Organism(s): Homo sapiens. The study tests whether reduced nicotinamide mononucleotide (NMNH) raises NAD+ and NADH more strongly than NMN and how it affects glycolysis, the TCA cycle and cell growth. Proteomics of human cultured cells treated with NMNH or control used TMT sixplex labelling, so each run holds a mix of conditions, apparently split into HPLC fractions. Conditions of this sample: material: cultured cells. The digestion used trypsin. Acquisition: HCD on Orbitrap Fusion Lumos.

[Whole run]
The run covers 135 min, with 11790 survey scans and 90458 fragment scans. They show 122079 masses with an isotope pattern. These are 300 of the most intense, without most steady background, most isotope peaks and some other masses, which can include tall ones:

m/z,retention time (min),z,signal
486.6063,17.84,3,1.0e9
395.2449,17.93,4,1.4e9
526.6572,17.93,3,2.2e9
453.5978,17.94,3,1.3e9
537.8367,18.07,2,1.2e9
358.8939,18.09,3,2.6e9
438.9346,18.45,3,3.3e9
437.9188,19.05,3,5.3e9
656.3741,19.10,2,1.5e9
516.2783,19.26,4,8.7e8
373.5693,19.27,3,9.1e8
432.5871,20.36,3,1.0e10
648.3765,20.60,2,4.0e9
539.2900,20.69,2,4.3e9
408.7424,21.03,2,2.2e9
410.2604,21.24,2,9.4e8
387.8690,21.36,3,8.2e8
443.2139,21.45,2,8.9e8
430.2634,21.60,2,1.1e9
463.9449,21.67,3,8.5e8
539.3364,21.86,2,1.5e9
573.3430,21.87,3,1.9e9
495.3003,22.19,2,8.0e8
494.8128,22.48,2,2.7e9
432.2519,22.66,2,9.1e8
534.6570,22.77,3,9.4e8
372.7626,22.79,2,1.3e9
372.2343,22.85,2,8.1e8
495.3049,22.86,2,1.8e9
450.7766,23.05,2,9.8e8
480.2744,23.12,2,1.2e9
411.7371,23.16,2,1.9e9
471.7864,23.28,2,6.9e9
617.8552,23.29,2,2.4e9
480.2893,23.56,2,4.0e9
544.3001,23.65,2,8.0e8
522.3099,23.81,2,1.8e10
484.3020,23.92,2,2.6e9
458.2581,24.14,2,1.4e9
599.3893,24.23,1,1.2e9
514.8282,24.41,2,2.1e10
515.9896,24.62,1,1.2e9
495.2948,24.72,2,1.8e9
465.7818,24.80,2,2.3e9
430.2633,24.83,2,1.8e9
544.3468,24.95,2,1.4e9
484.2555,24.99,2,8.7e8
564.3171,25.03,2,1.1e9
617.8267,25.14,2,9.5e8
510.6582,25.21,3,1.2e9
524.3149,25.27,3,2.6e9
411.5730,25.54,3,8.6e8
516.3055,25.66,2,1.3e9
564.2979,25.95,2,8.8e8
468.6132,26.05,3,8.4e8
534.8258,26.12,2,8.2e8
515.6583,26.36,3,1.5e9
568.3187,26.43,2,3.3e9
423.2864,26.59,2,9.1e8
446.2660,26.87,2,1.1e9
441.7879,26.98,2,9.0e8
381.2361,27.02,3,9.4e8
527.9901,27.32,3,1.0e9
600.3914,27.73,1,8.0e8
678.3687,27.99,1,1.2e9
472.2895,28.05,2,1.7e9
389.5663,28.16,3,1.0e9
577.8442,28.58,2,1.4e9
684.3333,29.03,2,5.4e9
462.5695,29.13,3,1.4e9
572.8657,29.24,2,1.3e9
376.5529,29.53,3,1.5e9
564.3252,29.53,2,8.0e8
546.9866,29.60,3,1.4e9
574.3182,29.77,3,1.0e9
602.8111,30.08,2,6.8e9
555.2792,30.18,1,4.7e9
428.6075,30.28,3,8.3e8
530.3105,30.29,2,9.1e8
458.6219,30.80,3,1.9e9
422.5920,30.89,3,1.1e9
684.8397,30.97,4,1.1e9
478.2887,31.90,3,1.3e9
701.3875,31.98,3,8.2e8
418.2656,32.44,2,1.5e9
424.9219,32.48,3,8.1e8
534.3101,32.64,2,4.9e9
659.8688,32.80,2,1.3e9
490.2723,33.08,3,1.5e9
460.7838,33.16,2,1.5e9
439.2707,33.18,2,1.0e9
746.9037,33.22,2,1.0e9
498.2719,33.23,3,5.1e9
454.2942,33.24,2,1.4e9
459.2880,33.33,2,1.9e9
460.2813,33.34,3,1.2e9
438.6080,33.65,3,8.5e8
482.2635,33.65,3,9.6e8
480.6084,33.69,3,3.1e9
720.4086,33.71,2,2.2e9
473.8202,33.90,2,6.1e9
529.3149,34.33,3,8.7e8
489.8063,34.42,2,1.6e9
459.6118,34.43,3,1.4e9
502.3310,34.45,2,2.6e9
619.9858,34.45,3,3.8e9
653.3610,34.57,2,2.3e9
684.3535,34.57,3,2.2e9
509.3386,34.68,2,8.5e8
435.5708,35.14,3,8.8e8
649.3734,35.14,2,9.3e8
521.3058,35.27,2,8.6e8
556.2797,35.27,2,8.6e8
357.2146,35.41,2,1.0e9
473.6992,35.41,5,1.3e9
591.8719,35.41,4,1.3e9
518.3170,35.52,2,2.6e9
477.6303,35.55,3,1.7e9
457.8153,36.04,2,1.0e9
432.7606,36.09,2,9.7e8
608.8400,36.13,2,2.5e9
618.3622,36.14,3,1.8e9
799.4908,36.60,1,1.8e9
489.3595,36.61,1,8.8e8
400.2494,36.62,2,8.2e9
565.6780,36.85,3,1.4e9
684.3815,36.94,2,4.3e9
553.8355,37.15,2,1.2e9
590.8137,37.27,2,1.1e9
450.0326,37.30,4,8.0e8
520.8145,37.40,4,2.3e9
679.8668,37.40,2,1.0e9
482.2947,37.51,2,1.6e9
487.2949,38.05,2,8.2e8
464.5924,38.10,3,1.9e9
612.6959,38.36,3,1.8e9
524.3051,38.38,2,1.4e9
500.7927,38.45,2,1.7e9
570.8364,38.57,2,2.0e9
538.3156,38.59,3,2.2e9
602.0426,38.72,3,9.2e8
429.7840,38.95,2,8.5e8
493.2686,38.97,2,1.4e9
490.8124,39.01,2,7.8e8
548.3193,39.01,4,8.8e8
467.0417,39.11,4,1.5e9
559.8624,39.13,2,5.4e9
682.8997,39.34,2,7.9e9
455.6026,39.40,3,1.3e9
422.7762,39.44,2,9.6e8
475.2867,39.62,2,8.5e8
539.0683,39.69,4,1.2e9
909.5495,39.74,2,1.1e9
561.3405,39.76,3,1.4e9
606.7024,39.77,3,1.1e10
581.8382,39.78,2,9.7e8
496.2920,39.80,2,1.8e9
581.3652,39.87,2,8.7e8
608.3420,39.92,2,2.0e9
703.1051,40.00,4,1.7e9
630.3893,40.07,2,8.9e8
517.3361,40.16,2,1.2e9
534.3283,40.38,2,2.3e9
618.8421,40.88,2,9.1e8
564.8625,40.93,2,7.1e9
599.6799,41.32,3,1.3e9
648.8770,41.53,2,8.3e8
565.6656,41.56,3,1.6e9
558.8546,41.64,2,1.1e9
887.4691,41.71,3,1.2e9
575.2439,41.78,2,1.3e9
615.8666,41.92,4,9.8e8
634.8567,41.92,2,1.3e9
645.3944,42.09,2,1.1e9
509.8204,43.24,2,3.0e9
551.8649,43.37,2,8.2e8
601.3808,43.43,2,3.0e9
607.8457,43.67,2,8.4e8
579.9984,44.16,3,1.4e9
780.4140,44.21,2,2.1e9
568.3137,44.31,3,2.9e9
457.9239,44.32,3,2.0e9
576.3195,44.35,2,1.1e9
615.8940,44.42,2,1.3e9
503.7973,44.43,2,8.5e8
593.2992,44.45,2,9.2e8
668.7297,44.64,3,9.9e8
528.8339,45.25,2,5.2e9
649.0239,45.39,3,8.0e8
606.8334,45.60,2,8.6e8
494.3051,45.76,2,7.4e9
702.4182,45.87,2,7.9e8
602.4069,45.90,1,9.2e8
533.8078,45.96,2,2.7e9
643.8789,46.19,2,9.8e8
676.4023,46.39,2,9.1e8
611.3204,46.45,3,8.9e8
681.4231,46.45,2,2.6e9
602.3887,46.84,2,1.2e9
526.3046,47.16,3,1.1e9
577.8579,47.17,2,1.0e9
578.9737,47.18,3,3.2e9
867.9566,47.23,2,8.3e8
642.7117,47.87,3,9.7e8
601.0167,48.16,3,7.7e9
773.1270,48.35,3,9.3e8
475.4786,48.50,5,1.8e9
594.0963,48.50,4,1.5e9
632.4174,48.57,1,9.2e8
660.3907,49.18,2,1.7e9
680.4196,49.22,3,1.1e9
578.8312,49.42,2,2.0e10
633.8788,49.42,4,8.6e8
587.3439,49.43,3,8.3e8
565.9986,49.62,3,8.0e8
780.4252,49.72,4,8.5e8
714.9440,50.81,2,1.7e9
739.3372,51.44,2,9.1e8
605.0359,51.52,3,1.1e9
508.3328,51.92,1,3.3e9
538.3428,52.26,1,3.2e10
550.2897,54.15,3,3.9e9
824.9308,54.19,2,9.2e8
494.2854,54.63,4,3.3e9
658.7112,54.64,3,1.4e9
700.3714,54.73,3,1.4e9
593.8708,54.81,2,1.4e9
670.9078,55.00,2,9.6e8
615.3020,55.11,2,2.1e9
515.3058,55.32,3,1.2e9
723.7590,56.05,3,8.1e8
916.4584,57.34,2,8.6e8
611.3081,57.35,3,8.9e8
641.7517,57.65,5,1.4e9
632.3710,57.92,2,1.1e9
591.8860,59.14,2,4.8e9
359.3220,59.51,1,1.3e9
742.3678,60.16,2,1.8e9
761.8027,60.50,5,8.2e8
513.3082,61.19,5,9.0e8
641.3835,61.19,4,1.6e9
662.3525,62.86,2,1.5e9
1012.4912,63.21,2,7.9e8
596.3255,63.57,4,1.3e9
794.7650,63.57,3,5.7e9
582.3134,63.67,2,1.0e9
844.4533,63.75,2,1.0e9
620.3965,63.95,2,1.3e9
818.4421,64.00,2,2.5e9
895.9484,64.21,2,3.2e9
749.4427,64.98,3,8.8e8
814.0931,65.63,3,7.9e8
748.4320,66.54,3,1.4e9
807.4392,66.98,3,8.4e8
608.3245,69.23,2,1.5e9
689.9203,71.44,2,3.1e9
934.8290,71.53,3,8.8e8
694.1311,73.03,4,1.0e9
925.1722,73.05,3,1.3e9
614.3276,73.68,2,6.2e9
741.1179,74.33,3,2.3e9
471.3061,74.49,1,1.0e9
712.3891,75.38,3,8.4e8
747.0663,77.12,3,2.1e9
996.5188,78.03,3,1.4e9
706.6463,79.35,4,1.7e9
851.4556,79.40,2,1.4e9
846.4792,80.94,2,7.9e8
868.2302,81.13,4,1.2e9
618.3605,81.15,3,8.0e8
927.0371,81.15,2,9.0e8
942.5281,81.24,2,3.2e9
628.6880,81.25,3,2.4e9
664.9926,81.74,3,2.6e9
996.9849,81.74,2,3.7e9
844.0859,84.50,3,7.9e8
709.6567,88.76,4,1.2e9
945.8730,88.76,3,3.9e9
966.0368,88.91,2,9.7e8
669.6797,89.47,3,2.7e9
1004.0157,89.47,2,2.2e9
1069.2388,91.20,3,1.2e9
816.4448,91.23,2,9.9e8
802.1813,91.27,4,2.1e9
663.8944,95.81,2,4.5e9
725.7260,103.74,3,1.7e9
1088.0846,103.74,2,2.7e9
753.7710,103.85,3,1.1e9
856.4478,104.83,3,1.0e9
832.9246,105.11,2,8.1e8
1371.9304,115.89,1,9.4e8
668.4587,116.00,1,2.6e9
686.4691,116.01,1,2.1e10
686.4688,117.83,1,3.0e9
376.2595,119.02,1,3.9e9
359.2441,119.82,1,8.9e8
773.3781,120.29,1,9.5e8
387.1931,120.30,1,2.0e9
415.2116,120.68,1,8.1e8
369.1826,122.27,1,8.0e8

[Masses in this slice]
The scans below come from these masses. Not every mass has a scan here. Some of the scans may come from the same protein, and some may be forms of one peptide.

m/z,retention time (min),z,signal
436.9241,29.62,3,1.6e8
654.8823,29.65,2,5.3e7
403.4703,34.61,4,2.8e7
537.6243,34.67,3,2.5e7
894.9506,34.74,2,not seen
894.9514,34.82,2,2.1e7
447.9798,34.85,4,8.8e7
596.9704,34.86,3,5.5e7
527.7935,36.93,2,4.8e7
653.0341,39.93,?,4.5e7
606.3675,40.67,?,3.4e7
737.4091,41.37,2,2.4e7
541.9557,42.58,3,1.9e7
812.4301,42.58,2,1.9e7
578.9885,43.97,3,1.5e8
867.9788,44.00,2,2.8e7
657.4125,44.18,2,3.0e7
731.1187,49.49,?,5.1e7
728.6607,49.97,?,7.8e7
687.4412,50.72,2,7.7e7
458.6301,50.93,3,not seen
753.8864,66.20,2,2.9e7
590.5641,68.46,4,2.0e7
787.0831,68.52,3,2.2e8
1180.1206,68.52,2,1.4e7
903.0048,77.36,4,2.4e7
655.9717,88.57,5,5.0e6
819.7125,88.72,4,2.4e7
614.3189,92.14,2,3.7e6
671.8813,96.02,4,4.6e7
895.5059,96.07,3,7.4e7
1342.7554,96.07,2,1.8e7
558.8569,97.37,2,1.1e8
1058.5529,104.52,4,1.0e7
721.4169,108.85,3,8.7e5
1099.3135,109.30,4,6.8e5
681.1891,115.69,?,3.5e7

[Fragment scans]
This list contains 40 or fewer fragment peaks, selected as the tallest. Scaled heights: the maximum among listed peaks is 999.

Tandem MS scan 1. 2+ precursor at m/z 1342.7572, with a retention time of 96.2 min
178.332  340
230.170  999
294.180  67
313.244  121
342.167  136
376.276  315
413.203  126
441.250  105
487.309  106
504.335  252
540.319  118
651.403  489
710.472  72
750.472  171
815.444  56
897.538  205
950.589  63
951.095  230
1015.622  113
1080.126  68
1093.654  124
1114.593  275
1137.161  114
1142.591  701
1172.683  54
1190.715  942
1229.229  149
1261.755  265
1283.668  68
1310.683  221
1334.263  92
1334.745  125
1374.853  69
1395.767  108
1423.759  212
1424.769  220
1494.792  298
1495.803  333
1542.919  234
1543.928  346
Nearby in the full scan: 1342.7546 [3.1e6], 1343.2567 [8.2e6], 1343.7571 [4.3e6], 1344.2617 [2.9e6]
Likeliest peptide: [Acetyl]-ADLANEEK[TMT6plex]PAIAPPVFVFQK[TMT6plex]
Reliability: 0.99
Assigned peaks: whole tag (230.17) | PPV internal (294.18) | b3 (342.17) | y1 (376.28) | b4 (413.20) | PPVF internal (441.25) | y2-NH3 (487.31) | y2 (504.34) | PPVFV internal (540.32) | y3 (651.40) | y4 (750.47) | y5 (897.54) | y13++ (950.59) | y7 (1093.65) | a8 (1114.59) | b8 (1142.59) | y8 (1190.72) | y9 (1261.76) | b10 (1310.68) | prec-NH3++ (1334.26) | y10 (1374.85) | a11 (1395.77) | b11 (1423.76) | b11 M+1 (1424.77) | b12 (1494.79) | b12 M+1 (1495.80) | y12 (1542.92) | y12 M+1 (1543.93)

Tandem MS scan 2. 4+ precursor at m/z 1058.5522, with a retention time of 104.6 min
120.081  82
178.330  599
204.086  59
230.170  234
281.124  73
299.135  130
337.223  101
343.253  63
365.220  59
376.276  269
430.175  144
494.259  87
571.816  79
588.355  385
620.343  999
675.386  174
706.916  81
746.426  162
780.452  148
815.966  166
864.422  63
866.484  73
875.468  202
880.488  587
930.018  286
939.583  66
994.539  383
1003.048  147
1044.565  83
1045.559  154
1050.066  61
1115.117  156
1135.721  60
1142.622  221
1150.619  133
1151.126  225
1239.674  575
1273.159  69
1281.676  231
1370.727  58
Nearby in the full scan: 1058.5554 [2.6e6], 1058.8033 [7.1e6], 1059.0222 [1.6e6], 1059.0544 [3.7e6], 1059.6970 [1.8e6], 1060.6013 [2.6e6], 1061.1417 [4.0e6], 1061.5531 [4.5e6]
Likeliest peptide: [TMT6plex]-LVLNRNPVNYFAEVEQIAFDPSNMPPGIEASPDK[TMT6plex] selected as M+1
Reliability: 0.95
Other possibilities: [TMT6plex]-LVLNRNPVNYFAEVEQIAFDPSN[Deamidated]MPPGIEASPDK[TMT6plex] - 0.05
Deamidation and a 13C precursor both add about 1 Da.
Assigned peaks (first sequence): imm. F (120.08) | whole tag (230.17) | PSN-H2O internal (281.12) | PSN internal (299.14) | b1 (343.25) | PPGI internal (365.22) | y1 (376.28) | PSNM internal (430.18) | PPGIE internal (494.26) | y9++ (571.82) | y3 (588.36) | y10++ (620.34) | y4 (675.39) | b10++ (706.92) | y5 (746.43) | b11++ (780.45) | b12++ (815.97) | y6 (875.47) | b13++ (880.49) | b14++ (930.02) | b6 (939.58) | b15++ (994.54) | y8 (1045.56) | b16-NH3++ (1050.07) | b17++ (1115.12) | b8 (1135.72) | y9 (1142.62) | b18++ (1150.62) | b18++ M+1 (1151.13) | y10 (1239.67) | b20-NH3++ (1273.16) | b20++ (1281.68) | y11 (1370.73)

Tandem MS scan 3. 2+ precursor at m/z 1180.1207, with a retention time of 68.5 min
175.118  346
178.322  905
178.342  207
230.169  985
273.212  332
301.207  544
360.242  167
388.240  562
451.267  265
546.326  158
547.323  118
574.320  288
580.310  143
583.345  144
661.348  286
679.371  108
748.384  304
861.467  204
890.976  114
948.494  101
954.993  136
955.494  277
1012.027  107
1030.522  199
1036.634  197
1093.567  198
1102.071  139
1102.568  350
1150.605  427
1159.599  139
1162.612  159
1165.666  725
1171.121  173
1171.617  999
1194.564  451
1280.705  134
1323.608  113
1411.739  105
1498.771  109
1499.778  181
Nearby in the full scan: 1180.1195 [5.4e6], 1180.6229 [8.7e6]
Likeliest peptide: [TMT6plex]-ASWSSLSMDEK[TMT6plex]VELYR
Reliability: 0.99
Assigned peaks: y1 (175.12) | whole tag (230.17) | a1 (273.21) | b1 (301.21) | a2 (360.24) | b2 (388.24) | y3 (451.27) | a3 (546.33) | b3 (574.32) | y4 (580.31) | b4 (661.35) | y5 (679.37) | b5 (748.38) | b6 (861.47) | b7 (948.49) | b13++ (954.99) | b13++ M+1 (955.49) | y6 (1036.63) | y7 (1165.67) | prec-H2O++ (1171.12) | prec-NH3++ (1171.62) | b9 (1194.56) | y8 (1280.71) | b10 (1323.61) | y9 (1411.74) | y10 (1498.77) | y10 M+1 (1499.78)

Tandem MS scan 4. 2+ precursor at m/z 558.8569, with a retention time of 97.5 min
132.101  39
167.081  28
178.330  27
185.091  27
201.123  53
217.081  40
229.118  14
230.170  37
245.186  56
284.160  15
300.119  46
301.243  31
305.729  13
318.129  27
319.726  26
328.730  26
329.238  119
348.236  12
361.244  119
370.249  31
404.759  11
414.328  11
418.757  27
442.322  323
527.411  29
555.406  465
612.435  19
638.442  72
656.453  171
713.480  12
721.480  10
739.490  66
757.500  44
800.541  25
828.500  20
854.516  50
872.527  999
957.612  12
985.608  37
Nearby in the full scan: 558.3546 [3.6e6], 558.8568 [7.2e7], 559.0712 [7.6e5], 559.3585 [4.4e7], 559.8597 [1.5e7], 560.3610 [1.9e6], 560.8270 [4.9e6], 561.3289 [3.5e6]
Likeliest peptide: [TMT6plex]-VLITTDLL
Reliability: 0.99
Assigned peaks: y1 (132.10) | DL-CO internal (201.12) | TD internal (217.08) | DL internal (229.12) | whole tag (230.17) | y2 (245.19) | TTD-H2O internal (300.12) | a1 (301.24) | TTD internal (318.13) | b1 (329.24) | a2 (414.33) | b2 (442.32) | a3 (527.41) | b3 (555.41) | b4-H2O (638.44) | b4 (656.45) | b5-H2O (739.49) | b5 (757.50) | b6-H2O (854.52) | b6 (872.53) | a7 (957.61) | b7 (985.61)

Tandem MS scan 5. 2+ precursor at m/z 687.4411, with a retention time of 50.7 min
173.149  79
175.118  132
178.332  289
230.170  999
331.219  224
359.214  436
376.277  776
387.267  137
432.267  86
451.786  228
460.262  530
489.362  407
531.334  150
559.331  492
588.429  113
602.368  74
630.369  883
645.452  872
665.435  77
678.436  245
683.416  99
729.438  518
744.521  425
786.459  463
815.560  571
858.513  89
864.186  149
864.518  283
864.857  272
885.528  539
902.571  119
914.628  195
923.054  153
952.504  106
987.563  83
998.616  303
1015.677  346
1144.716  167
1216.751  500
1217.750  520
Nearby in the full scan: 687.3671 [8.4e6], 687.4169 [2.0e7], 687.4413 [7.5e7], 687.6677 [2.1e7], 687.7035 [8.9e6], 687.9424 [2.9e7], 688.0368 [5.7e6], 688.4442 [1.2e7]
Likeliest peptide: [TMT6plex]-ESILGGVLK[TMT6plex]
Reliability: 0.98
Assigned peaks: whole tag (230.17) | a1 (331.22) | b1 (359.21) | y1 (376.28) | y2 (489.36) | a3 (531.33) | b3 (559.33) | y3 (588.43) | y4 (645.45) | prec-H2O++ (678.44) | b5 (729.44) | b6 (786.46) | y6 (815.56) | b7 (885.53) | b8 (998.62) | y8 (1015.68)

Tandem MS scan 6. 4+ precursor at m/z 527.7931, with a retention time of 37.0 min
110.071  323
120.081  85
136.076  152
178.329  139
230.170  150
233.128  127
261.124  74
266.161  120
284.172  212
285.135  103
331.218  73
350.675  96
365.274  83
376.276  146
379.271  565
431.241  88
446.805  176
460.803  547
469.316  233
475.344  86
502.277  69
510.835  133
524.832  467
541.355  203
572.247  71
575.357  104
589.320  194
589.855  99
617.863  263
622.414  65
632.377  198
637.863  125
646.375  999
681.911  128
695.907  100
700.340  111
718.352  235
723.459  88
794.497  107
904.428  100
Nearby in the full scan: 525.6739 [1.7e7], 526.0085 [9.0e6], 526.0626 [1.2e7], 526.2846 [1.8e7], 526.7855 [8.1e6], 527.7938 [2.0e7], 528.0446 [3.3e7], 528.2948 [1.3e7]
Likeliest peptide: [TMT6plex]-FDNQK[TMT6plex]LSVEPGYPR
Reliability: 0.30
Assigned peaks: imm. F (120.08) | imm. Y (136.08) | whole tag (230.17) | y6-H2O++ (350.68) | y5 (589.32) | b7-NH3++ (637.86) | b7++ (646.38) | b8++ (695.91) | y6-H2O (700.34) | y6 (718.35)

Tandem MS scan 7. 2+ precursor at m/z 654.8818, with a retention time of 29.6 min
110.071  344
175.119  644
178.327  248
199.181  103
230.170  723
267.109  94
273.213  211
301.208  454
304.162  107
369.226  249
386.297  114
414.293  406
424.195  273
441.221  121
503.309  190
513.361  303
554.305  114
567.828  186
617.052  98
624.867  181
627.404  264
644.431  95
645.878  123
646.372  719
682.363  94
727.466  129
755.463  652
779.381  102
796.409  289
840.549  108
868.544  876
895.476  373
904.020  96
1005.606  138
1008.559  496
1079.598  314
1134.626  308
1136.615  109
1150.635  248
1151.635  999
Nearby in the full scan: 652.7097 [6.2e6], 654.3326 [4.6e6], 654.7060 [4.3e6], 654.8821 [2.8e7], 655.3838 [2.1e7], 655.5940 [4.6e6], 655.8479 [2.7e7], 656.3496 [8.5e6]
Likeliest peptide: [TMT6plex]-ALVNQLHER
Reliability: 0.99
Assigned peaks: imm. H (110.07) | y1 (175.12) | whole tag (230.17) | HE internal (267.11) | a1 (273.21) | b1 (301.21) | y2 (304.16) | a2 (386.30) | b2 (414.29) | y3-NH3 (424.20) | y3 (441.22) | b7++ (503.31) | b3 (513.36) | y4 (554.31) | b8++ (567.83) | b4 (627.40) | prec-H2O++ (645.88) | prec-NH3++ (646.37) | y5 (682.36) | a5 (727.47) | b5 (755.46) | y6-NH3 (779.38) | y6 (796.41) | a6 (840.55) | b6 (868.54) | y7 (895.48) | b7 (1005.61) | y8 (1008.56)

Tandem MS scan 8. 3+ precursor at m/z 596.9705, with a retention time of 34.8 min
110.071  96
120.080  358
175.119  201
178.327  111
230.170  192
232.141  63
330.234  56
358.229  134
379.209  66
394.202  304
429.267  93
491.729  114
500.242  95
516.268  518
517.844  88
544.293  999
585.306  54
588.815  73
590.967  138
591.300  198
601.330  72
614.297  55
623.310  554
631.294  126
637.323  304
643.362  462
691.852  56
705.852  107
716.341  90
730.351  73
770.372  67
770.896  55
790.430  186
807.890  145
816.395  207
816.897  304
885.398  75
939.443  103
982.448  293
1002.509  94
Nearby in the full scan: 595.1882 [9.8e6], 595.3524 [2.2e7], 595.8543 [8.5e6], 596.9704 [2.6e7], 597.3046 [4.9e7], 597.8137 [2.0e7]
Likeliest peptide: [TMT6plex]-QADVFPDRDHFGR
Reliability: 0.99
Assigned peaks: imm. H (110.07) | imm. F (120.08) | y1 (175.12) | whole tag (230.17) | y2 (232.14) | a1 (330.23) | b1 (358.23) | y3 (379.21) | y6++ (394.20) | b2 (429.27) | y8-NH3++ (491.73) | y8++ (500.24) | y4 (516.27) | b3 (544.29) | prec-H2O+++ (590.97) | prec-NH3+++ (591.30) | y10++ (623.31) | y5 (631.29) | b9++ (637.32) | b4 (643.36) | b10++ (705.85) | y12++ (716.34) | y6-NH3 (770.37) | b5 (790.43) | b12++ (807.89) | y7-NH3 (885.40) | y8-NH3 (982.45) | b7 (1002.51)

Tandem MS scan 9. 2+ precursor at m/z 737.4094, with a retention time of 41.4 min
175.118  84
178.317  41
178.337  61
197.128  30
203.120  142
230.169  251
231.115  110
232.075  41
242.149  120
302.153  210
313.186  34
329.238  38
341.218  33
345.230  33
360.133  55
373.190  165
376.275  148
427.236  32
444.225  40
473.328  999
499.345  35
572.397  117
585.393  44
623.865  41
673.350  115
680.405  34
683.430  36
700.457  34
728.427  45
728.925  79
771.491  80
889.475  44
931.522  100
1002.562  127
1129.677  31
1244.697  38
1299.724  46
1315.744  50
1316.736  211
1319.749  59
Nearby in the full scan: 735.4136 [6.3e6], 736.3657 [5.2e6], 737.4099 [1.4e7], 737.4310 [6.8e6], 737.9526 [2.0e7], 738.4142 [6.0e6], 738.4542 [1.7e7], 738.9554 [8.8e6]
Likeliest peptide: MVAAVAC[Carbamidomethyl]AQVPK[TMT6plex]
Reliability: 0.99
Assigned peaks: VP internal (197.13) | a2 (203.12) | whole tag (230.17) | b2 (231.12) | AC[Carbamidomethyl] internal (232.08) | VAA internal (242.15) | b3 (302.15) | AAVA internal (313.19) | VAAV internal (341.22) | C[Carbamidomethyl]AQ internal (360.13) | b4 (373.19) | y1 (376.28) | y2 (473.33) | y3 (572.40) | y4-NH3 (683.43) | y4 (700.46) | y5 (771.49) | y6 (931.52) | y7 (1002.56)

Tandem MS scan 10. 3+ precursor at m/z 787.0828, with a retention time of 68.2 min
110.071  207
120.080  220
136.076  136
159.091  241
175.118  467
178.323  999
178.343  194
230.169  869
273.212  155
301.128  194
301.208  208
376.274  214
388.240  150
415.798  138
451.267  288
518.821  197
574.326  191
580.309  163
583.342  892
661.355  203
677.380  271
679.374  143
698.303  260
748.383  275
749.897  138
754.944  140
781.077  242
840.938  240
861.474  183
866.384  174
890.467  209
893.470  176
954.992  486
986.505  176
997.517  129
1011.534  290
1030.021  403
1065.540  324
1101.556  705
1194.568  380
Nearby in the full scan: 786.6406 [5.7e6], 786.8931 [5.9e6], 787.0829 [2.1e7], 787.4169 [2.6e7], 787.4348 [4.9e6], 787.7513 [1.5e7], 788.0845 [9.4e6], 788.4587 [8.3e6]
The same neutral mass as scan 3, at another charge and at about the same time. Recurring here: that scan's b5, b6, b9, b13++, y1, y3, y4 and y5.
Likeliest peptide: [TMT6plex]-ASWSSLSMDEK[TMT6plex]VELYR
Reliability: 0.99
Assigned peaks: imm. Y (136.08) | imm. W (159.09) | y1 (175.12) | whole tag (230.17) | a1 (273.21) | b1 (301.21) | b2 (388.24) | y3 (451.27) | y6++ (518.82) | y4 (580.31) | y7++ (583.34) | b4 (661.36) | y5 (679.37) | b5 (748.38) | y10++ (749.90) | prec-H2O+++ (781.08) | b11++ (840.94) | b6 (861.47) | b12++ (890.47) | y13++ (893.47) | b13++ (954.99) | y14++ (986.51) | b14++ (1011.53) | y15++ (1030.02) | b9 (1194.57)

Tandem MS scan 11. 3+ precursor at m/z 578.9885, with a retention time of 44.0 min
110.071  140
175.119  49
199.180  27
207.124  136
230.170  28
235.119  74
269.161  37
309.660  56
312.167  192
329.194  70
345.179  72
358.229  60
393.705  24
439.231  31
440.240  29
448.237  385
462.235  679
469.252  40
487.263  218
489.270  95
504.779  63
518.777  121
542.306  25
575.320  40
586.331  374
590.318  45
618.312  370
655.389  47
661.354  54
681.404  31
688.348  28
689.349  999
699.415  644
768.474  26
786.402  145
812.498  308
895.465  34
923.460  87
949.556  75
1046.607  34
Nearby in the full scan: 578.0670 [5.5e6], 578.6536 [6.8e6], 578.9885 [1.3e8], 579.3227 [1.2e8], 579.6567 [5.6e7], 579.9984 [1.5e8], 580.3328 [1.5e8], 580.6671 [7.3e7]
Likeliest peptide: [TMT6plex]-QMEAPHIIVGTPGR
Reliability: 0.99
Assigned peaks: imm. H (110.07) | y1 (175.12) | PH-CO internal (207.12) | whole tag (230.17) | PH internal (235.12) | y3-NH3 (312.17) | y3 (329.19) | b1 (358.23) | b6++ (462.24) | y5-H2O (469.25) | y5 (487.26) | b2 (489.27) | b7++ (518.78) | b8++ (575.32) | y6 (586.33) | a3 (590.32) | b3 (618.31) | a4 (661.35) | y7-H2O (681.40) | b4 (689.35) | y7 (699.42) | b5 (786.40) | y8 (812.50) | a6 (895.47) | b6 (923.46) | y9 (949.56) | y10 (1046.61)

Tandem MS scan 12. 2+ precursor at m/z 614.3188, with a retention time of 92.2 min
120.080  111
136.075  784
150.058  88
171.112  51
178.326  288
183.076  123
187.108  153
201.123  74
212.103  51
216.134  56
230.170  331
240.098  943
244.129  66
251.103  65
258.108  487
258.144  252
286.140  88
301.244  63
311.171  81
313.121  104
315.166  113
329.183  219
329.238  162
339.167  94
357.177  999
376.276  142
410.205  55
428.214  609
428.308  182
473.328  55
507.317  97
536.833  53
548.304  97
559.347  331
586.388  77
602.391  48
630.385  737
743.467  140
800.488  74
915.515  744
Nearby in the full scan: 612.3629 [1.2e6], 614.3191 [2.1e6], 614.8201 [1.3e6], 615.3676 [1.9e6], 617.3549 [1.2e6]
Likeliest peptide: [TMT6plex]-VVMALGDYM
Reliability: 0.99
Assigned peaks: imm. Y (136.08) | y1 (150.06) | whole tag (230.17) | LGD internal (286.14) | a1 (301.24) | y2 (313.12) | b1 (329.24) | ALGD internal (357.18) | b2 (428.31) | b3 (559.35) | a4 (602.39) | b4 (630.39) | b5 (743.47) | b6 (800.49) | b7 (915.52)

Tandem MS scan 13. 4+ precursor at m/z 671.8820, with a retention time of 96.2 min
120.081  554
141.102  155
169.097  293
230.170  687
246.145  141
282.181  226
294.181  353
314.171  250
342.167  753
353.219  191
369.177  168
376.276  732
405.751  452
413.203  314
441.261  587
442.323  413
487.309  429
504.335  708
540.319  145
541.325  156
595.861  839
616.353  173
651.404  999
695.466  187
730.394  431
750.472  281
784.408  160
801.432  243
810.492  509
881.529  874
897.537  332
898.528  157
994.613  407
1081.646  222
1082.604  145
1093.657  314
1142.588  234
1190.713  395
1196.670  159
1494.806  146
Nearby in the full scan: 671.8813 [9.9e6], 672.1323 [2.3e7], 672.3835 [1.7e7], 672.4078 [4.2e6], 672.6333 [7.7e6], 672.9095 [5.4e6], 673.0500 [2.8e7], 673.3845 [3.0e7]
The same neutral mass as scan 1, in a different charge state and at about the same time. Shared peaks include that scan's b12, y1, y2, y3, y4, y5, y7 and y8.
Likeliest peptide: [Acetyl]-ADLANEEK[TMT6plex]PAIAPPVFVFQK[TMT6plex]
Reliability: 0.99
Assigned peaks: imm. F (120.08) | PA-CO internal (141.10) | PA internal (169.10) | whole tag (230.17) | PAI internal (282.18) | PPV internal (294.18) | a3 (314.17) | b3 (342.17) | PAIA internal (353.22) | y1 (376.28) | b4 (413.20) | y2-NH3 (487.31) | y2 (504.34) | PPVFV internal (540.32) | y8++ (595.86) | EEK[TMT6plex] internal (616.35) | y3 (651.40) | NEEK[TMT6plex] internal (730.39) | y4 (750.47) | y5 (897.54) | y7 (1093.66) | b8 (1142.59) | y8 (1190.71) | b12 (1494.81)

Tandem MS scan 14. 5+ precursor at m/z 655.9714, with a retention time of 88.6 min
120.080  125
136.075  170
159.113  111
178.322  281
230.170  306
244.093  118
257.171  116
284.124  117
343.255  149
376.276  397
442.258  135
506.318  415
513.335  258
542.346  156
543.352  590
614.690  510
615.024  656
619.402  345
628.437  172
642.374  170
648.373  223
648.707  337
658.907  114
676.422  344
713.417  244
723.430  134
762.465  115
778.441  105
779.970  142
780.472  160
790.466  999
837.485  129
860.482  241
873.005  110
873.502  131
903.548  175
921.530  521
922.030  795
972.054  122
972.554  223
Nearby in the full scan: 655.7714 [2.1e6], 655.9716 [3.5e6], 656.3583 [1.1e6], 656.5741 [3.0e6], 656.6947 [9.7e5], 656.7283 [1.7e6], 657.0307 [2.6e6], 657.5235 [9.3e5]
Likeliest peptide: [TMT6plex]-LYIGNLNESVTPADLEK[TMT6plex]VFAEHK[TMT6plex] selected as M+1
Reliability: 0.99
Assigned peaks: imm. F (120.08) | imm. Y (136.08) | whole tag (230.17) | NE internal (244.09) | y2++ (257.17) | PAD internal (284.12) | b1 (343.26) | y1 (376.28) | b2 (506.32) | y2 (513.34) | y12+++ (614.69) | y12+++ M+1 (615.02) | b3 (619.40) | y3 (642.37) | y13+++ (648.37) | y13+++ M+1 (648.71) | y7++ (658.91) | b4 (676.42) | y4 (713.42) | y8++ (723.43) | y9++ (779.97) | y9++ M+1 (780.47) | b5 (790.47) | y10++ (837.49) | y5 (860.48) | y11++ (873.01) | y11++ M+1 (873.50) | b6 (903.55) | y12++ (921.53) | y12++ M+1 (922.03) | y13++ (972.05) | y13++ M+1 (972.55)

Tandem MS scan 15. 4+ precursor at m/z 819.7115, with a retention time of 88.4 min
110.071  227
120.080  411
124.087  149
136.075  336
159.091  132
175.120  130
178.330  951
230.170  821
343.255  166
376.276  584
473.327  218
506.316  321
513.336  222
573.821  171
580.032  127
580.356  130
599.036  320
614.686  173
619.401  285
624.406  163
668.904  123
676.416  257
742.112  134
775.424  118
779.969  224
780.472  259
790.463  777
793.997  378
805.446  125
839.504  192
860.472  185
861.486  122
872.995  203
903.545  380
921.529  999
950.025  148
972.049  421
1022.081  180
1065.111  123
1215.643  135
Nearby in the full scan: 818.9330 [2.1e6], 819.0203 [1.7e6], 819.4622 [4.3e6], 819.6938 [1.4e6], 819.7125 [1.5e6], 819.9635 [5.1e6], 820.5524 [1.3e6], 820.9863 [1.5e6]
Likeliest peptide: [TMT6plex]-LYIGNLNESVTPADLEK[TMT6plex]VFAEHK[TMT6plex] selected as M+1
Reliability: 0.99
Assigned peaks: imm. H (110.07) | imm. F (120.08) | imm. Y (136.08) | whole tag (230.17) | b1 (343.26) | y1 (376.28) | b2 (506.32) | y2 (513.34) | y12+++ (614.69) | b3 (619.40) | b4 (676.42) | y9++ (779.97) | y9++ M+1 (780.47) | b5 (790.46) | y5 (860.47) | y11++ (873.00) | b6 (903.55) | y12++ (921.53) | y13++ (972.05) | y15++ (1065.11) | b9-H2O (1215.64)

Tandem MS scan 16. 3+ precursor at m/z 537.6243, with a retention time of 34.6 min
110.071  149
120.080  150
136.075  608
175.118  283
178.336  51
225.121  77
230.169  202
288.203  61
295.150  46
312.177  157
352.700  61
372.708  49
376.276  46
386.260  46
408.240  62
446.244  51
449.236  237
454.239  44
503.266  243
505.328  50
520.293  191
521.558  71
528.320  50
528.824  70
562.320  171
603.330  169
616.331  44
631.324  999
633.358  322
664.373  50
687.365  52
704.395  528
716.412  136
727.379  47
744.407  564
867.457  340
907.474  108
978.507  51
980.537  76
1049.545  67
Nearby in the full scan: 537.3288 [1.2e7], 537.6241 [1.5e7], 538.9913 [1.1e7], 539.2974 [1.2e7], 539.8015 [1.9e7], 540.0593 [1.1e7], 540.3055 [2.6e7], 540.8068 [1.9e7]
Likeliest peptide: [TMT6plex]-DTGQLYAALHHR
Reliability: 0.99
Assigned peaks: imm. H (110.07) | imm. Y (136.08) | y1 (175.12) | y3++ (225.12) | whole tag (230.17) | y2-NH3 (295.15) | y2 (312.18) | y6++ (352.70) | b2 (446.24) | y3 (449.24) | b3 (503.27) | y4 (562.32) | a4 (603.33) | y5-NH3 (616.33) | b4 (631.32) | y5 (633.36) | y6-NH3 (687.37) | y6 (704.40) | a5 (716.41) | b5-NH3 (727.38) | b5 (744.41) | y7 (867.46) | b6 (907.47) | b7 (978.51) | y8 (980.54) | b8 (1049.55)

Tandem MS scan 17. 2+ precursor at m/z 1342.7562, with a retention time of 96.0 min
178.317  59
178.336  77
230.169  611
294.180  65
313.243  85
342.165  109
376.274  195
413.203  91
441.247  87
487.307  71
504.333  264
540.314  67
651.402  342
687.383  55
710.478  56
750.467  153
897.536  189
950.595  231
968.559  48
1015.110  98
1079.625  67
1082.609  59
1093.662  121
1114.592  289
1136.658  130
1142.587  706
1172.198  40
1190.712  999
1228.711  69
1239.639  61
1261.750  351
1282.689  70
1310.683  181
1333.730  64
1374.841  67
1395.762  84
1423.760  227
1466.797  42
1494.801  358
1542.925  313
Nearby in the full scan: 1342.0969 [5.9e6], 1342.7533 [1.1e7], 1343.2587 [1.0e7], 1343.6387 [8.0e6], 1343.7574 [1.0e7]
The same neutral mass as scan 13, in a different charge state and at about the same time. The peaks in common include scan 13's b12, y1, y2, y3, y4, y5, y7 and y8.
Likeliest peptide: [Acetyl]-ADLANEEK[TMT6plex]PAIAPPVFVFQK[TMT6plex]
Reliability: 0.99
Assigned peaks: whole tag (230.17) | PPV internal (294.18) | b3 (342.17) | y1 (376.27) | b4 (413.20) | PPVF internal (441.25) | y2-NH3 (487.31) | y2 (504.33) | PPVFV internal (540.31) | y3 (651.40) | PPVFVF internal (687.38) | y4 (750.47) | y5 (897.54) | y13++ (950.60) | y14++ (1015.11) | y15++ (1079.63) | y7 (1093.66) | a8 (1114.59) | y16++ (1136.66) | b8 (1142.59) | y8 (1190.71) | y18++ (1228.71) | b9 (1239.64) | y9 (1261.75) | a10 (1282.69) | b10 (1310.68) | y10 (1374.84) | a11 (1395.76) | b11 (1423.76) | a12 (1466.80) | b12 (1494.80) | y12 (1542.93)

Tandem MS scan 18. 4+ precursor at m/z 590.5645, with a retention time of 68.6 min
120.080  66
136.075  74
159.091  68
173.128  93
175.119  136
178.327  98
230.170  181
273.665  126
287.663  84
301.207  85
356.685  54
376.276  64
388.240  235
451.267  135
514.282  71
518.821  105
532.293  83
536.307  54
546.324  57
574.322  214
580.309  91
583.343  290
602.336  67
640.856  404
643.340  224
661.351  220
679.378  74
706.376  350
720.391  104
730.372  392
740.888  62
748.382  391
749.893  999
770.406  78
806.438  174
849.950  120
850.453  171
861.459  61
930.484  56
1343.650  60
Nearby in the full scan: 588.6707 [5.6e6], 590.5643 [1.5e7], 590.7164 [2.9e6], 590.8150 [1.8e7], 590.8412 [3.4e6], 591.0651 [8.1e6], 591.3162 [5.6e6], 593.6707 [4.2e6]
The same neutral mass as scan 3, at another charge and at about the same time. The peaks in common include scan 3's b3, b4, b5, b6, y1, y3, y4 and y5.
Likeliest peptide: [TMT6plex]-ASWSSLSMDEK[TMT6plex]VELYR
Reliability: 0.99
Assigned peaks: imm. Y (136.08) | imm. W (159.09) | y1 (175.12) | whole tag (230.17) | b1 (301.21) | b2 (388.24) | y3 (451.27) | y6++ (518.82) | a3 (546.32) | b3 (574.32) | y4 (580.31) | y7++ (583.34) | DEK[TMT6plex] internal (602.34) | y8++ (640.86) | b4-H2O (643.34) | b4 (661.35) | y5 (679.38) | y9++ (706.38) | a5 (720.39) | b5-H2O (730.37) | y10-H2O++ (740.89) | b5 (748.38) | y10++ (749.89) | y11++ (806.44) | y12++ (849.95) | y12++ M+1 (850.45) | b6 (861.46) | b7-H2O (930.48)

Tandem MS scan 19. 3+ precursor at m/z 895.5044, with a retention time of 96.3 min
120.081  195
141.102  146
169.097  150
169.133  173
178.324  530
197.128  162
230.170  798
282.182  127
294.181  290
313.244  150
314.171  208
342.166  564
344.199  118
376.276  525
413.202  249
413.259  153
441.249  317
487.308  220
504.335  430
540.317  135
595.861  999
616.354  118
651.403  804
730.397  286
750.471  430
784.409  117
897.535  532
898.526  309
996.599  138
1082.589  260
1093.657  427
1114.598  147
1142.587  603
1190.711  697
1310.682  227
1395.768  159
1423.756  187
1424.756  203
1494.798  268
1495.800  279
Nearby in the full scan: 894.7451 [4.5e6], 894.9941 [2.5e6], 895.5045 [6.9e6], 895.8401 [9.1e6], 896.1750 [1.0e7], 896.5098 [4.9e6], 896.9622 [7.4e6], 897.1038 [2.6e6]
The same neutral mass as scan 17, in a different charge state and at about the same time. Recurring here: that scan's b12, y1, y2, y3, y4, y5, y7 and y8.
Likeliest peptide: [Acetyl]-ADLANEEK[TMT6plex]PAIAPPVFVFQK[TMT6plex]
Reliability: 0.99
Assigned peaks: imm. F (120.08) | PA-CO internal (141.10) | PA internal (169.10) | PV-CO internal (169.13) | PV internal (197.13) | whole tag (230.17) | PAI internal (282.18) | PPV internal (294.18) | a3 (314.17) | b3 (342.17) | PVF internal (344.20) | y1 (376.28) | b4 (413.20) | PPVF internal (441.25) | y2-NH3 (487.31) | y2 (504.34) | PPVFV internal (540.32) | y8++ (595.86) | y3 (651.40) | NEEK[TMT6plex] internal (730.40) | y4 (750.47) | y5 (897.54) | y6 (996.60) | b18-NH3++ (1082.59) | y7 (1093.66) | a8 (1114.60) | b8 (1142.59) | y8 (1190.71) | b10 (1310.68) | a11 (1395.77) | b11 (1423.76) | b11 M+1 (1424.76) | b12 (1494.80) | b12 M+1 (1495.80)

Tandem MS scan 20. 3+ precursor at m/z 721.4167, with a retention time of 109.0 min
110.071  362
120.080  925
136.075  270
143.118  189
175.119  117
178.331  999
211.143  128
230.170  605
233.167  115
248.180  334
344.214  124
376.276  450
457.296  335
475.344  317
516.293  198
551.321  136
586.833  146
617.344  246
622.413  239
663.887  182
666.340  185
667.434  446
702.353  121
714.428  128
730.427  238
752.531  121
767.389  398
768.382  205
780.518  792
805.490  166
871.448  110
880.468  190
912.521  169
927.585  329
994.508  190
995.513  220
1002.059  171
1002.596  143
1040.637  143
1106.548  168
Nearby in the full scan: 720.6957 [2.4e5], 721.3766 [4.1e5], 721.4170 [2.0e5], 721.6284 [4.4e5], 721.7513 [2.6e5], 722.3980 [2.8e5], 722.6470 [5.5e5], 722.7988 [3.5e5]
Likeliest peptide: [TMT6plex]-NIPLLFLQNITGFMVGR
Reliability: 0.99
Assigned peaks: imm. F (120.08) | y1 (175.12) | whole tag (230.17) | b1 (344.21) | b2 (457.30) | y6 (666.34) | b4 (667.43) | y7 (767.39) | b5 (780.52) | y8 (880.47) | b6 (927.59) | y9 (994.51) | y9 M+1 (995.51)

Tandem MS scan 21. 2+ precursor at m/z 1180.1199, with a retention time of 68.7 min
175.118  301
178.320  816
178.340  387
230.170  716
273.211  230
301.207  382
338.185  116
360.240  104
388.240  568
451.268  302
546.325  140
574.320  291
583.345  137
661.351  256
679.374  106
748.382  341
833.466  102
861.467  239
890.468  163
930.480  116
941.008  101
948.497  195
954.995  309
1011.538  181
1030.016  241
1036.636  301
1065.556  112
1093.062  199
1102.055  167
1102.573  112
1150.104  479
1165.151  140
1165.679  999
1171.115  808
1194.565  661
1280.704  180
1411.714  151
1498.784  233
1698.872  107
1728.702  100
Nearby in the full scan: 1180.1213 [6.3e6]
Same neutral mass as scan 10, in a different charge state and at about the same time. Shared peaks include that scan's b9, b12++, b13++, b14++, y1, y3, y5 and y15++.
Likeliest peptide: [TMT6plex]-ASWSSLSMDEK[TMT6plex]VELYR
Reliability: 0.99
Assigned peaks: y1 (175.12) | whole tag (230.17) | a1 (273.21) | b1 (301.21) | y2 (338.19) | a2 (360.24) | b2 (388.24) | y3 (451.27) | a3 (546.33) | b3 (574.32) | b4 (661.35) | y5 (679.37) | b5 (748.38) | a6 (833.47) | b6 (861.47) | b12++ (890.47) | b7-H2O (930.48) | b7 (948.50) | b13++ (955.00) | b14++ (1011.54) | y15++ (1030.02) | y6 (1036.64) | b15++ (1093.06) | y7 (1165.68) | prec-H2O++ (1171.12) | b9 (1194.57) | y8 (1280.70) | y10 (1498.78) | y12 (1698.87)

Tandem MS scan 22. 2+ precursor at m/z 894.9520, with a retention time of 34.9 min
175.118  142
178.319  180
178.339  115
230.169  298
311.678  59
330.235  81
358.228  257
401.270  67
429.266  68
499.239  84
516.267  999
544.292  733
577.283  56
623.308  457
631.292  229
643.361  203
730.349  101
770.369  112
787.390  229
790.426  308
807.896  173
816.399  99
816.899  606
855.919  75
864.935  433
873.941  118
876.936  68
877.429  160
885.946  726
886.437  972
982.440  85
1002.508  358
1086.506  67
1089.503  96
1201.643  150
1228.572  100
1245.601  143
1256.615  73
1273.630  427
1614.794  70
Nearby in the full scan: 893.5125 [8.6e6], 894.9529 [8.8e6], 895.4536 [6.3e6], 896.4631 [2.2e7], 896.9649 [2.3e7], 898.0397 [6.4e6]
The same neutral mass as scan 8, at another charge and at about the same time. The peaks in common include scan 8's b4, b5, b7, b12++, y1, y4, y5 and y10++.
Likeliest peptide: [TMT6plex]-QADVFPDRDHFGR
Reliability: 0.99
Assigned peaks: y1 (175.12) | whole tag (230.17) | a1 (330.24) | b1 (358.23) | a2 (401.27) | b2 (429.27) | y4-NH3 (499.24) | y4 (516.27) | b3 (544.29) | y10++ (623.31) | y5 (631.29) | b4 (643.36) | y6-NH3 (770.37) | y6 (787.39) | b5 (790.43) | b12++ (807.90) | prec-H2O++ (885.95) | prec-NH3++ (886.44) | y8-NH3 (982.44) | b7 (1002.51) | y10-NH3 (1228.57) | y10 (1245.60) | b9-NH3 (1256.62) | b9 (1273.63) | b12 (1614.79)

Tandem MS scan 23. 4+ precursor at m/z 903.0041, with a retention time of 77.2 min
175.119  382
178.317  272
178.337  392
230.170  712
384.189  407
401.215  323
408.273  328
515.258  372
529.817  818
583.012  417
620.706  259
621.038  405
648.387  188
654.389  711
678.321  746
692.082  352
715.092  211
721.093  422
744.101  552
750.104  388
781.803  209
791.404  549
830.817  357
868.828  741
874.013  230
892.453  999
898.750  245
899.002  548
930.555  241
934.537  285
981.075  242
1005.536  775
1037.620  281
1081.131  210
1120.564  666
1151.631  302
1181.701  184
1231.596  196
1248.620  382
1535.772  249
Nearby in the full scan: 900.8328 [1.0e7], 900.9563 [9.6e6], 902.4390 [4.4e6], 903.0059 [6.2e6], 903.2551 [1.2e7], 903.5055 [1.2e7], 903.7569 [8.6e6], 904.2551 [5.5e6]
Likeliest peptide: [TMT6plex]-K[TMT6plex]VEQDTETK[TMT6plex]ITISSLQDLTLYNPER
Reliability: 0.99
Assigned peaks: y1 (175.12) | whole tag (230.17) | y3-NH3 (384.19) | y3 (401.22) | b3++ (408.27) | y4 (515.26) | b5++ (529.82) | b9+++ (583.01) | b10+++ (620.71) | b10+++ M+1 (621.04) | b11+++ (654.39) | y5 (678.32) | b12+++ (692.08) | b13+++ (721.09) | b14+++ (750.10) | y6 (791.40) | b17+++ (868.83) | b9++ (874.01) | y7 (892.45) | prec-NH3++++ (898.75) | prec-NH3++++ M+1 (899.00) | b10++ (930.56) | b11++ (981.08) | y8 (1005.54) | b12++ (1037.62) | b13++ (1081.13) | y9 (1120.56) | y10-NH3 (1231.60) | y10 (1248.62) | y13 (1535.77)

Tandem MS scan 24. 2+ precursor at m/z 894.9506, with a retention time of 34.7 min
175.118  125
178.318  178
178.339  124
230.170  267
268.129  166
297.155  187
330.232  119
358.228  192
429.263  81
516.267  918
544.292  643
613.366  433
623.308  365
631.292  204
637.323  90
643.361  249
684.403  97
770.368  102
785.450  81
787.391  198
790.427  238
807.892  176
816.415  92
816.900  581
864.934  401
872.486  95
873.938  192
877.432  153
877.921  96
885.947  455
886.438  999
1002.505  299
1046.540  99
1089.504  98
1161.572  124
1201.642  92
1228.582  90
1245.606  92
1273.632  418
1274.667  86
Same precursor as scan 22 and at about the same time. The peaks in common include scan 22's b9, b12++, y1, y4, y5, y6, y10 and y10++.
Likeliest peptide: [TMT6plex]-QADVFPDRDHFGR
Reliability: 0.99
Assigned peaks: y1 (175.12) | whole tag (230.17) | a1 (330.23) | b1 (358.23) | b2 (429.26) | y4 (516.27) | b3 (544.29) | y10++ (623.31) | y5 (631.29) | b9++ (637.32) | b4 (643.36) | y6-NH3 (770.37) | y6 (787.39) | b5 (790.43) | b12++ (807.89) | prec-H2O++ (885.95) | prec-NH3++ (886.44) | b7 (1002.51) | y10-NH3 (1228.58) | y10 (1245.61) | b9 (1273.63)

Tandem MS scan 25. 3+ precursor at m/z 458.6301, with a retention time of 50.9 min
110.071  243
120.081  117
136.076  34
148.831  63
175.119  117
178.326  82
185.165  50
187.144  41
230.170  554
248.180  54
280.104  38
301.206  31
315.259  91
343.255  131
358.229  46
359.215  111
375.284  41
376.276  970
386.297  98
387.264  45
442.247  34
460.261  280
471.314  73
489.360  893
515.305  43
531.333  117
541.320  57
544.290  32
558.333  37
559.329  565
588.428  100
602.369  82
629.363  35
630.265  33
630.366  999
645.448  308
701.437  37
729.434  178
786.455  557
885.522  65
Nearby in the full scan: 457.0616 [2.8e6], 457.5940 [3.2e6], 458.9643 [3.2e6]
Same neutral mass as scan 5, in a different charge state and at about the same time. Recurring here: scan 5's b3, b5, b6, b7, y1, y2, y3 and y4.
Likeliest peptide: [TMT6plex]-ESILGGVLK[TMT6plex]
Reliability: 0.99
Assigned peaks: whole tag (230.17) | b1 (359.22) | y1 (376.28) | y2 (489.36) | a3 (531.33) | b3-H2O (541.32) | b3 (559.33) | y3 (588.43) | y4 (645.45) | a5 (701.44) | b5 (729.43) | b6 (786.46) | b7 (885.52)

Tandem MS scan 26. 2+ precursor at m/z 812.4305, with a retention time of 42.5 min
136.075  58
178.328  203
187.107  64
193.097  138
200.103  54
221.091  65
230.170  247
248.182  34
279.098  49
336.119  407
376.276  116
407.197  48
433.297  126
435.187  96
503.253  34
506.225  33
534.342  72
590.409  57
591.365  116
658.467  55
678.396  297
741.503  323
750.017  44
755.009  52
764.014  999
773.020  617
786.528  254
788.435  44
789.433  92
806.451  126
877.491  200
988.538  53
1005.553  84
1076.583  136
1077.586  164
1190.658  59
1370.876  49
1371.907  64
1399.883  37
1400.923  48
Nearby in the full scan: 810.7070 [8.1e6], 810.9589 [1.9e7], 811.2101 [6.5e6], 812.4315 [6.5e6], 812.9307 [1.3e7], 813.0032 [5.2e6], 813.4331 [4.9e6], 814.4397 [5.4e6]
Likeliest peptide: GYDVIAQAQSGTGK[TMT6plex]
Reliability: 0.99
Assigned peaks: imm. Y (136.08) | a2 (193.10) | b2 (221.09) | whole tag (230.17) | b3 (336.12) | y1 (376.28) | y2 (433.30) | b4 (435.19) | y3 (534.34) | y4 (591.37) | y5 (678.40) | y6-NH3 (789.43) | y6 (806.45) | y7 (877.49) | y8 (1005.55) | y9 (1076.58) | y9 M+1 (1077.59)

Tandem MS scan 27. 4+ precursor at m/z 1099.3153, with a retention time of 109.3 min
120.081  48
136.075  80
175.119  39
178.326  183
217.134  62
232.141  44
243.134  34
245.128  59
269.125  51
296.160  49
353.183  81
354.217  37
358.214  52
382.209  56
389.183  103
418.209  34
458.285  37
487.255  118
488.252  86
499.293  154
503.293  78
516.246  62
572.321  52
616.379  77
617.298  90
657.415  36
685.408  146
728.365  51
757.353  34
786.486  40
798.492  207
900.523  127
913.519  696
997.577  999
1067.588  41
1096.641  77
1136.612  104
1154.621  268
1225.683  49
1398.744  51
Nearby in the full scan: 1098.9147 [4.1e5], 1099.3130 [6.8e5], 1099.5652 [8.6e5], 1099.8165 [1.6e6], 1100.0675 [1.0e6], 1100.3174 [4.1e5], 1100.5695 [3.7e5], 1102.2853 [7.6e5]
Likeliest peptide: [TMT6plex]-IDNLIDPGSPFLELSQFAGYQLYDNEEVPGGGIITGIGR
Reliability: 0.90
Assigned peaks: imm. F (120.08) | imm. Y (136.08) | y1 (175.12) | PF-CO internal (217.13) | y2 (232.14) | LE internal (243.13) | PF internal (245.13) | PGGG internal (269.13) | PFL internal (358.21) | PGGGI internal (382.21) | GSPF internal (389.18) | b2 (458.29) | PFLE internal (487.26) | y11++ (499.29) | y5 (503.29) | b3 (572.32) | y6 (616.38) | a4 (657.42) | b4 (685.41) | y8 (786.49) | b5 (798.49) | y10 (900.52) | b6 (913.52) | y11 (997.58) | b8 (1067.59) | y12 (1096.64) | b9-H2O (1136.61) | b9 (1154.62) | y13 (1225.68) | b11 (1398.74)

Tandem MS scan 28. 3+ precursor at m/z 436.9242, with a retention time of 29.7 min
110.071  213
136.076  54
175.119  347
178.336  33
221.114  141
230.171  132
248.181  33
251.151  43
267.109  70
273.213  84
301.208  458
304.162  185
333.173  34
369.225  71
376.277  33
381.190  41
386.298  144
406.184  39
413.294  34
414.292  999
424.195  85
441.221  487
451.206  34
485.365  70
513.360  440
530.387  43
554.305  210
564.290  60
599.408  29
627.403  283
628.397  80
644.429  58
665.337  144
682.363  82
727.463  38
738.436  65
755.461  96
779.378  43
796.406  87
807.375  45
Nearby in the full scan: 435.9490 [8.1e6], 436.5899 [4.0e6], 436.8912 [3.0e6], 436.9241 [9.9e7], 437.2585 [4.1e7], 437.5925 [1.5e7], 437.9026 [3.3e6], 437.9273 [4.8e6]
Same neutral mass as scan 7, at another charge and at about the same time. Recurring here: that scan's b4, b5, y1, y2, y3, y4, y5 and y6.
Likeliest peptide: [TMT6plex]-ALVNQLHER
Reliability: 0.99
Assigned peaks: imm. H (110.07) | y1 (175.12) | y3++ (221.11) | whole tag (230.17) | LH internal (251.15) | HE internal (267.11) | a1 (273.21) | b1 (301.21) | y2 (304.16) | y5-NH3++ (333.17) | a2 (386.30) | b2 (414.29) | y3-NH3 (424.20) | y3 (441.22) | a3 (485.37) | b3 (513.36) | y4 (554.31) | a4 (599.41) | b4 (627.40) | y5-NH3 (665.34) | y5 (682.36) | a5 (727.46) | b5-NH3 (738.44) | b5 (755.46) | y6-NH3 (779.38) | y6 (796.41)

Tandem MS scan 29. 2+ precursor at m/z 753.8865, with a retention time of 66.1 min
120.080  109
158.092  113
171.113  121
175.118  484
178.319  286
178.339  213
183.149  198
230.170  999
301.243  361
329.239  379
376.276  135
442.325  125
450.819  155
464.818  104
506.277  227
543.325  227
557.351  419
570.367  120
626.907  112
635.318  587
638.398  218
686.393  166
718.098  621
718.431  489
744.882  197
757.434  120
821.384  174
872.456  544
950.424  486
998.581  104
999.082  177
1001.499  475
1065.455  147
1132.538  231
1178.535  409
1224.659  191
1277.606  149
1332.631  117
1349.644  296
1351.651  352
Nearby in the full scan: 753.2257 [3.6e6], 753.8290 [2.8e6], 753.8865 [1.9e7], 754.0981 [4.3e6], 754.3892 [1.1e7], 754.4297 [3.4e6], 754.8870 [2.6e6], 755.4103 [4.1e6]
Likeliest peptide: [TMT6plex]-VLDEADEMLSR
Reliability: 0.99
Assigned peaks: y1-NH3 (158.09) | y1 (175.12) | whole tag (230.17) | a1 (301.24) | b1 (329.24) | b2 (442.33) | y4 (506.28) | b3 (557.35) | y5 (635.32) | b4 (686.39) | prec-H2O++ (744.88) | b5 (757.43) | y7 (821.38) | b6 (872.46) | y8 (950.42) | b7 (1001.50) | y9 (1065.46) | b8 (1132.54) | y10 (1178.54)

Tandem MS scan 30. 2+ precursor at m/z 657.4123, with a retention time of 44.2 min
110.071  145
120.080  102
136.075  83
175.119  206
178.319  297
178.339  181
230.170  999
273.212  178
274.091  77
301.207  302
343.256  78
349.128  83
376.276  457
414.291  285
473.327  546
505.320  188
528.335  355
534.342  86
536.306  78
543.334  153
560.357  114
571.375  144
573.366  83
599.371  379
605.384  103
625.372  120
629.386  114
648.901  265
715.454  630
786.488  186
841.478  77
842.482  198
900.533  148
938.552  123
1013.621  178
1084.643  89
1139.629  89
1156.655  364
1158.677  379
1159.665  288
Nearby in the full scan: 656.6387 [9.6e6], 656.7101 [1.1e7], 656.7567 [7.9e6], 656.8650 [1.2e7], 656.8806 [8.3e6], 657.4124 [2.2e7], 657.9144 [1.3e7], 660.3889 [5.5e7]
Likeliest peptide: [TMT6plex]-ALNAPIEK[TMT6plex]
Reliability: 0.99
Assigned peaks: whole tag (230.17) | a1 (273.21) | b1 (301.21) | y1 (376.28) | b2 (414.29) | y2 (505.32) | b3 (528.34) | a4 (571.38) | b4 (599.37) | prec-NH3++ (648.90) | y4 (715.45) | y5 (786.49) | y6 (900.53) | b7 (938.55) | y7 (1013.62)

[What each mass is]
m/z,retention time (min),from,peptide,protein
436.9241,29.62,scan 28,[TMT6plex]-ALVNQLHER,MCCC2
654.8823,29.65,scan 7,[TMT6plex]-ALVNQLHER,MCCC2
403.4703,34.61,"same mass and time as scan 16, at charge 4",[TMT6plex]-DTGQLYAALHHR,RANBP3
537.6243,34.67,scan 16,[TMT6plex]-DTGQLYAALHHR,RANBP3
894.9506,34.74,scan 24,[TMT6plex]-QADVFPDRDHFGR,MCCC2
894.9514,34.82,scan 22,[TMT6plex]-QADVFPDRDHFGR,MCCC2
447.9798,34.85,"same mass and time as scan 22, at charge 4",[TMT6plex]-QADVFPDRDHFGR,MCCC2
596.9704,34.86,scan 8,[TMT6plex]-QADVFPDRDHFGR,MCCC2
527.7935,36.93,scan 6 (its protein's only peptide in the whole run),[TMT6plex]-FDNQK[TMT6plex]LSVEPGYPR (only a guess),"MMP24, if the peptide is right (rests on one peptide)"
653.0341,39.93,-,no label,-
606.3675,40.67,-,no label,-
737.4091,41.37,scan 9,MVAAVAC[Carbamidomethyl]AQVPK[TMT6plex],MCCC2
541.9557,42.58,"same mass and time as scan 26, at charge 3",GYDVIAQAQSGTGK[TMT6plex],EIF4A1 (or a close relative)
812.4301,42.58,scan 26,GYDVIAQAQSGTGK[TMT6plex],EIF4A1 (or a close relative)
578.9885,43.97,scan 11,[TMT6plex]-QMEAPHIIVGTPGR,EIF4A1
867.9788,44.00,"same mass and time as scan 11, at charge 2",[TMT6plex]-QMEAPHIIVGTPGR,EIF4A1
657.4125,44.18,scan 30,[TMT6plex]-ALNAPIEK[TMT6plex],MCCC2
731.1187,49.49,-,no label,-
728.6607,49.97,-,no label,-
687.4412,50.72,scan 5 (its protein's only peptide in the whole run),[TMT6plex]-ESILGGVLK[TMT6plex],DOCK7 (rests on one peptide)
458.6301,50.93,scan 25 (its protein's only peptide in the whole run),[TMT6plex]-ESILGGVLK[TMT6plex],DOCK7 (rests on one peptide)
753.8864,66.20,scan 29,[TMT6plex]-VLDEADEMLSR,EIF4A1 (or a close relative)
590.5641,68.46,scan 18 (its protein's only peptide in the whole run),[TMT6plex]-ASWSSLSMDEK[TMT6plex]VELYR,COX4I1 (rests on one peptide)
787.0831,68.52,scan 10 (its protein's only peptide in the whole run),[TMT6plex]-ASWSSLSMDEK[TMT6plex]VELYR,COX4I1 (rests on one peptide)
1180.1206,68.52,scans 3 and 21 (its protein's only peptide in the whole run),[TMT6plex]-ASWSSLSMDEK[TMT6plex]VELYR,COX4I1 (rests on one peptide)
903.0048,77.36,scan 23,[TMT6plex]-K[TMT6plex]VEQDTETK[TMT6plex]ITISSLQDLTLYNPER,IGF2BP1
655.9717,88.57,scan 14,[TMT6plex]-LYIGNLNESVTPADLEK[TMT6plex]VFAEHK[TMT6plex] selected as M+1,IGF2BP1
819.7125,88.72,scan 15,[TMT6plex]-LYIGNLNESVTPADLEK[TMT6plex]VFAEHK[TMT6plex] selected as M+1,IGF2BP1
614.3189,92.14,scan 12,[TMT6plex]-VVMALGDYM,EIF4A1
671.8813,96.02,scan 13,[Acetyl]-ADLANEEK[TMT6plex]PAIAPPVFVFQK[TMT6plex],RANBP3
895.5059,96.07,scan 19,[Acetyl]-ADLANEEK[TMT6plex]PAIAPPVFVFQK[TMT6plex],RANBP3
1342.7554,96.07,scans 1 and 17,[Acetyl]-ADLANEEK[TMT6plex]PAIAPPVFVFQK[TMT6plex],RANBP3
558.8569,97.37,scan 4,[TMT6plex]-VLITTDLL,EIF4A1 (or a close relative)
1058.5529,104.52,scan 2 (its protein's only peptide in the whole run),[TMT6plex]-LVLNRNPVNYFAEVEQIAFDPSNMPPGIEASPDK[TMT6plex] selected as M+1,CAT (rests on one peptide)
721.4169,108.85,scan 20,[TMT6plex]-NIPLLFLQNITGFMVGR,MCCC2
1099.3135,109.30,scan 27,[TMT6plex]-IDNLIDPGSPFLELSQFAGYQLYDNEEVPGGGIITGIGR,MCCC2
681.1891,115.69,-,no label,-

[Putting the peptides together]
- Scans 1, 13, 16, 17 and 19: 2 peptides of Ran-binding protein 3 (RANBP3, Q9H6Z4). These scans cover residues 2-21 and 496-507 of its 567 residues.
- Scans 4, 11, 12, 26 and 29: 5 peptides of Eukaryotic initiation factor 4A-I (EIF4A1, P60842). These scans cover residues 69-82, 119-127, 148-161, 180-190 and 325-332 of its 406 residues. 3 of the peptides could also come from a close relative.
- Scans 7, 8, 9, 20, 22, 24, 27, 28 and 30: 6 peptides of Methylcrotonoyl-CoA carboxylase beta chain, mitochondrial (MCCC2, Q9HCC0). These scans cover residues 51-59, 87-125, 181-193, 395-411, 425-436 and 548-555 of its 563 residues.
- Scans 14, 15 and 23: 2 peptides of Insulin-like growth factor 2 mRNA-binding protein 1 (IGF2BP1, Q9NZI8). These scans cover residues 4-26 and 301-325 of its 577 residues.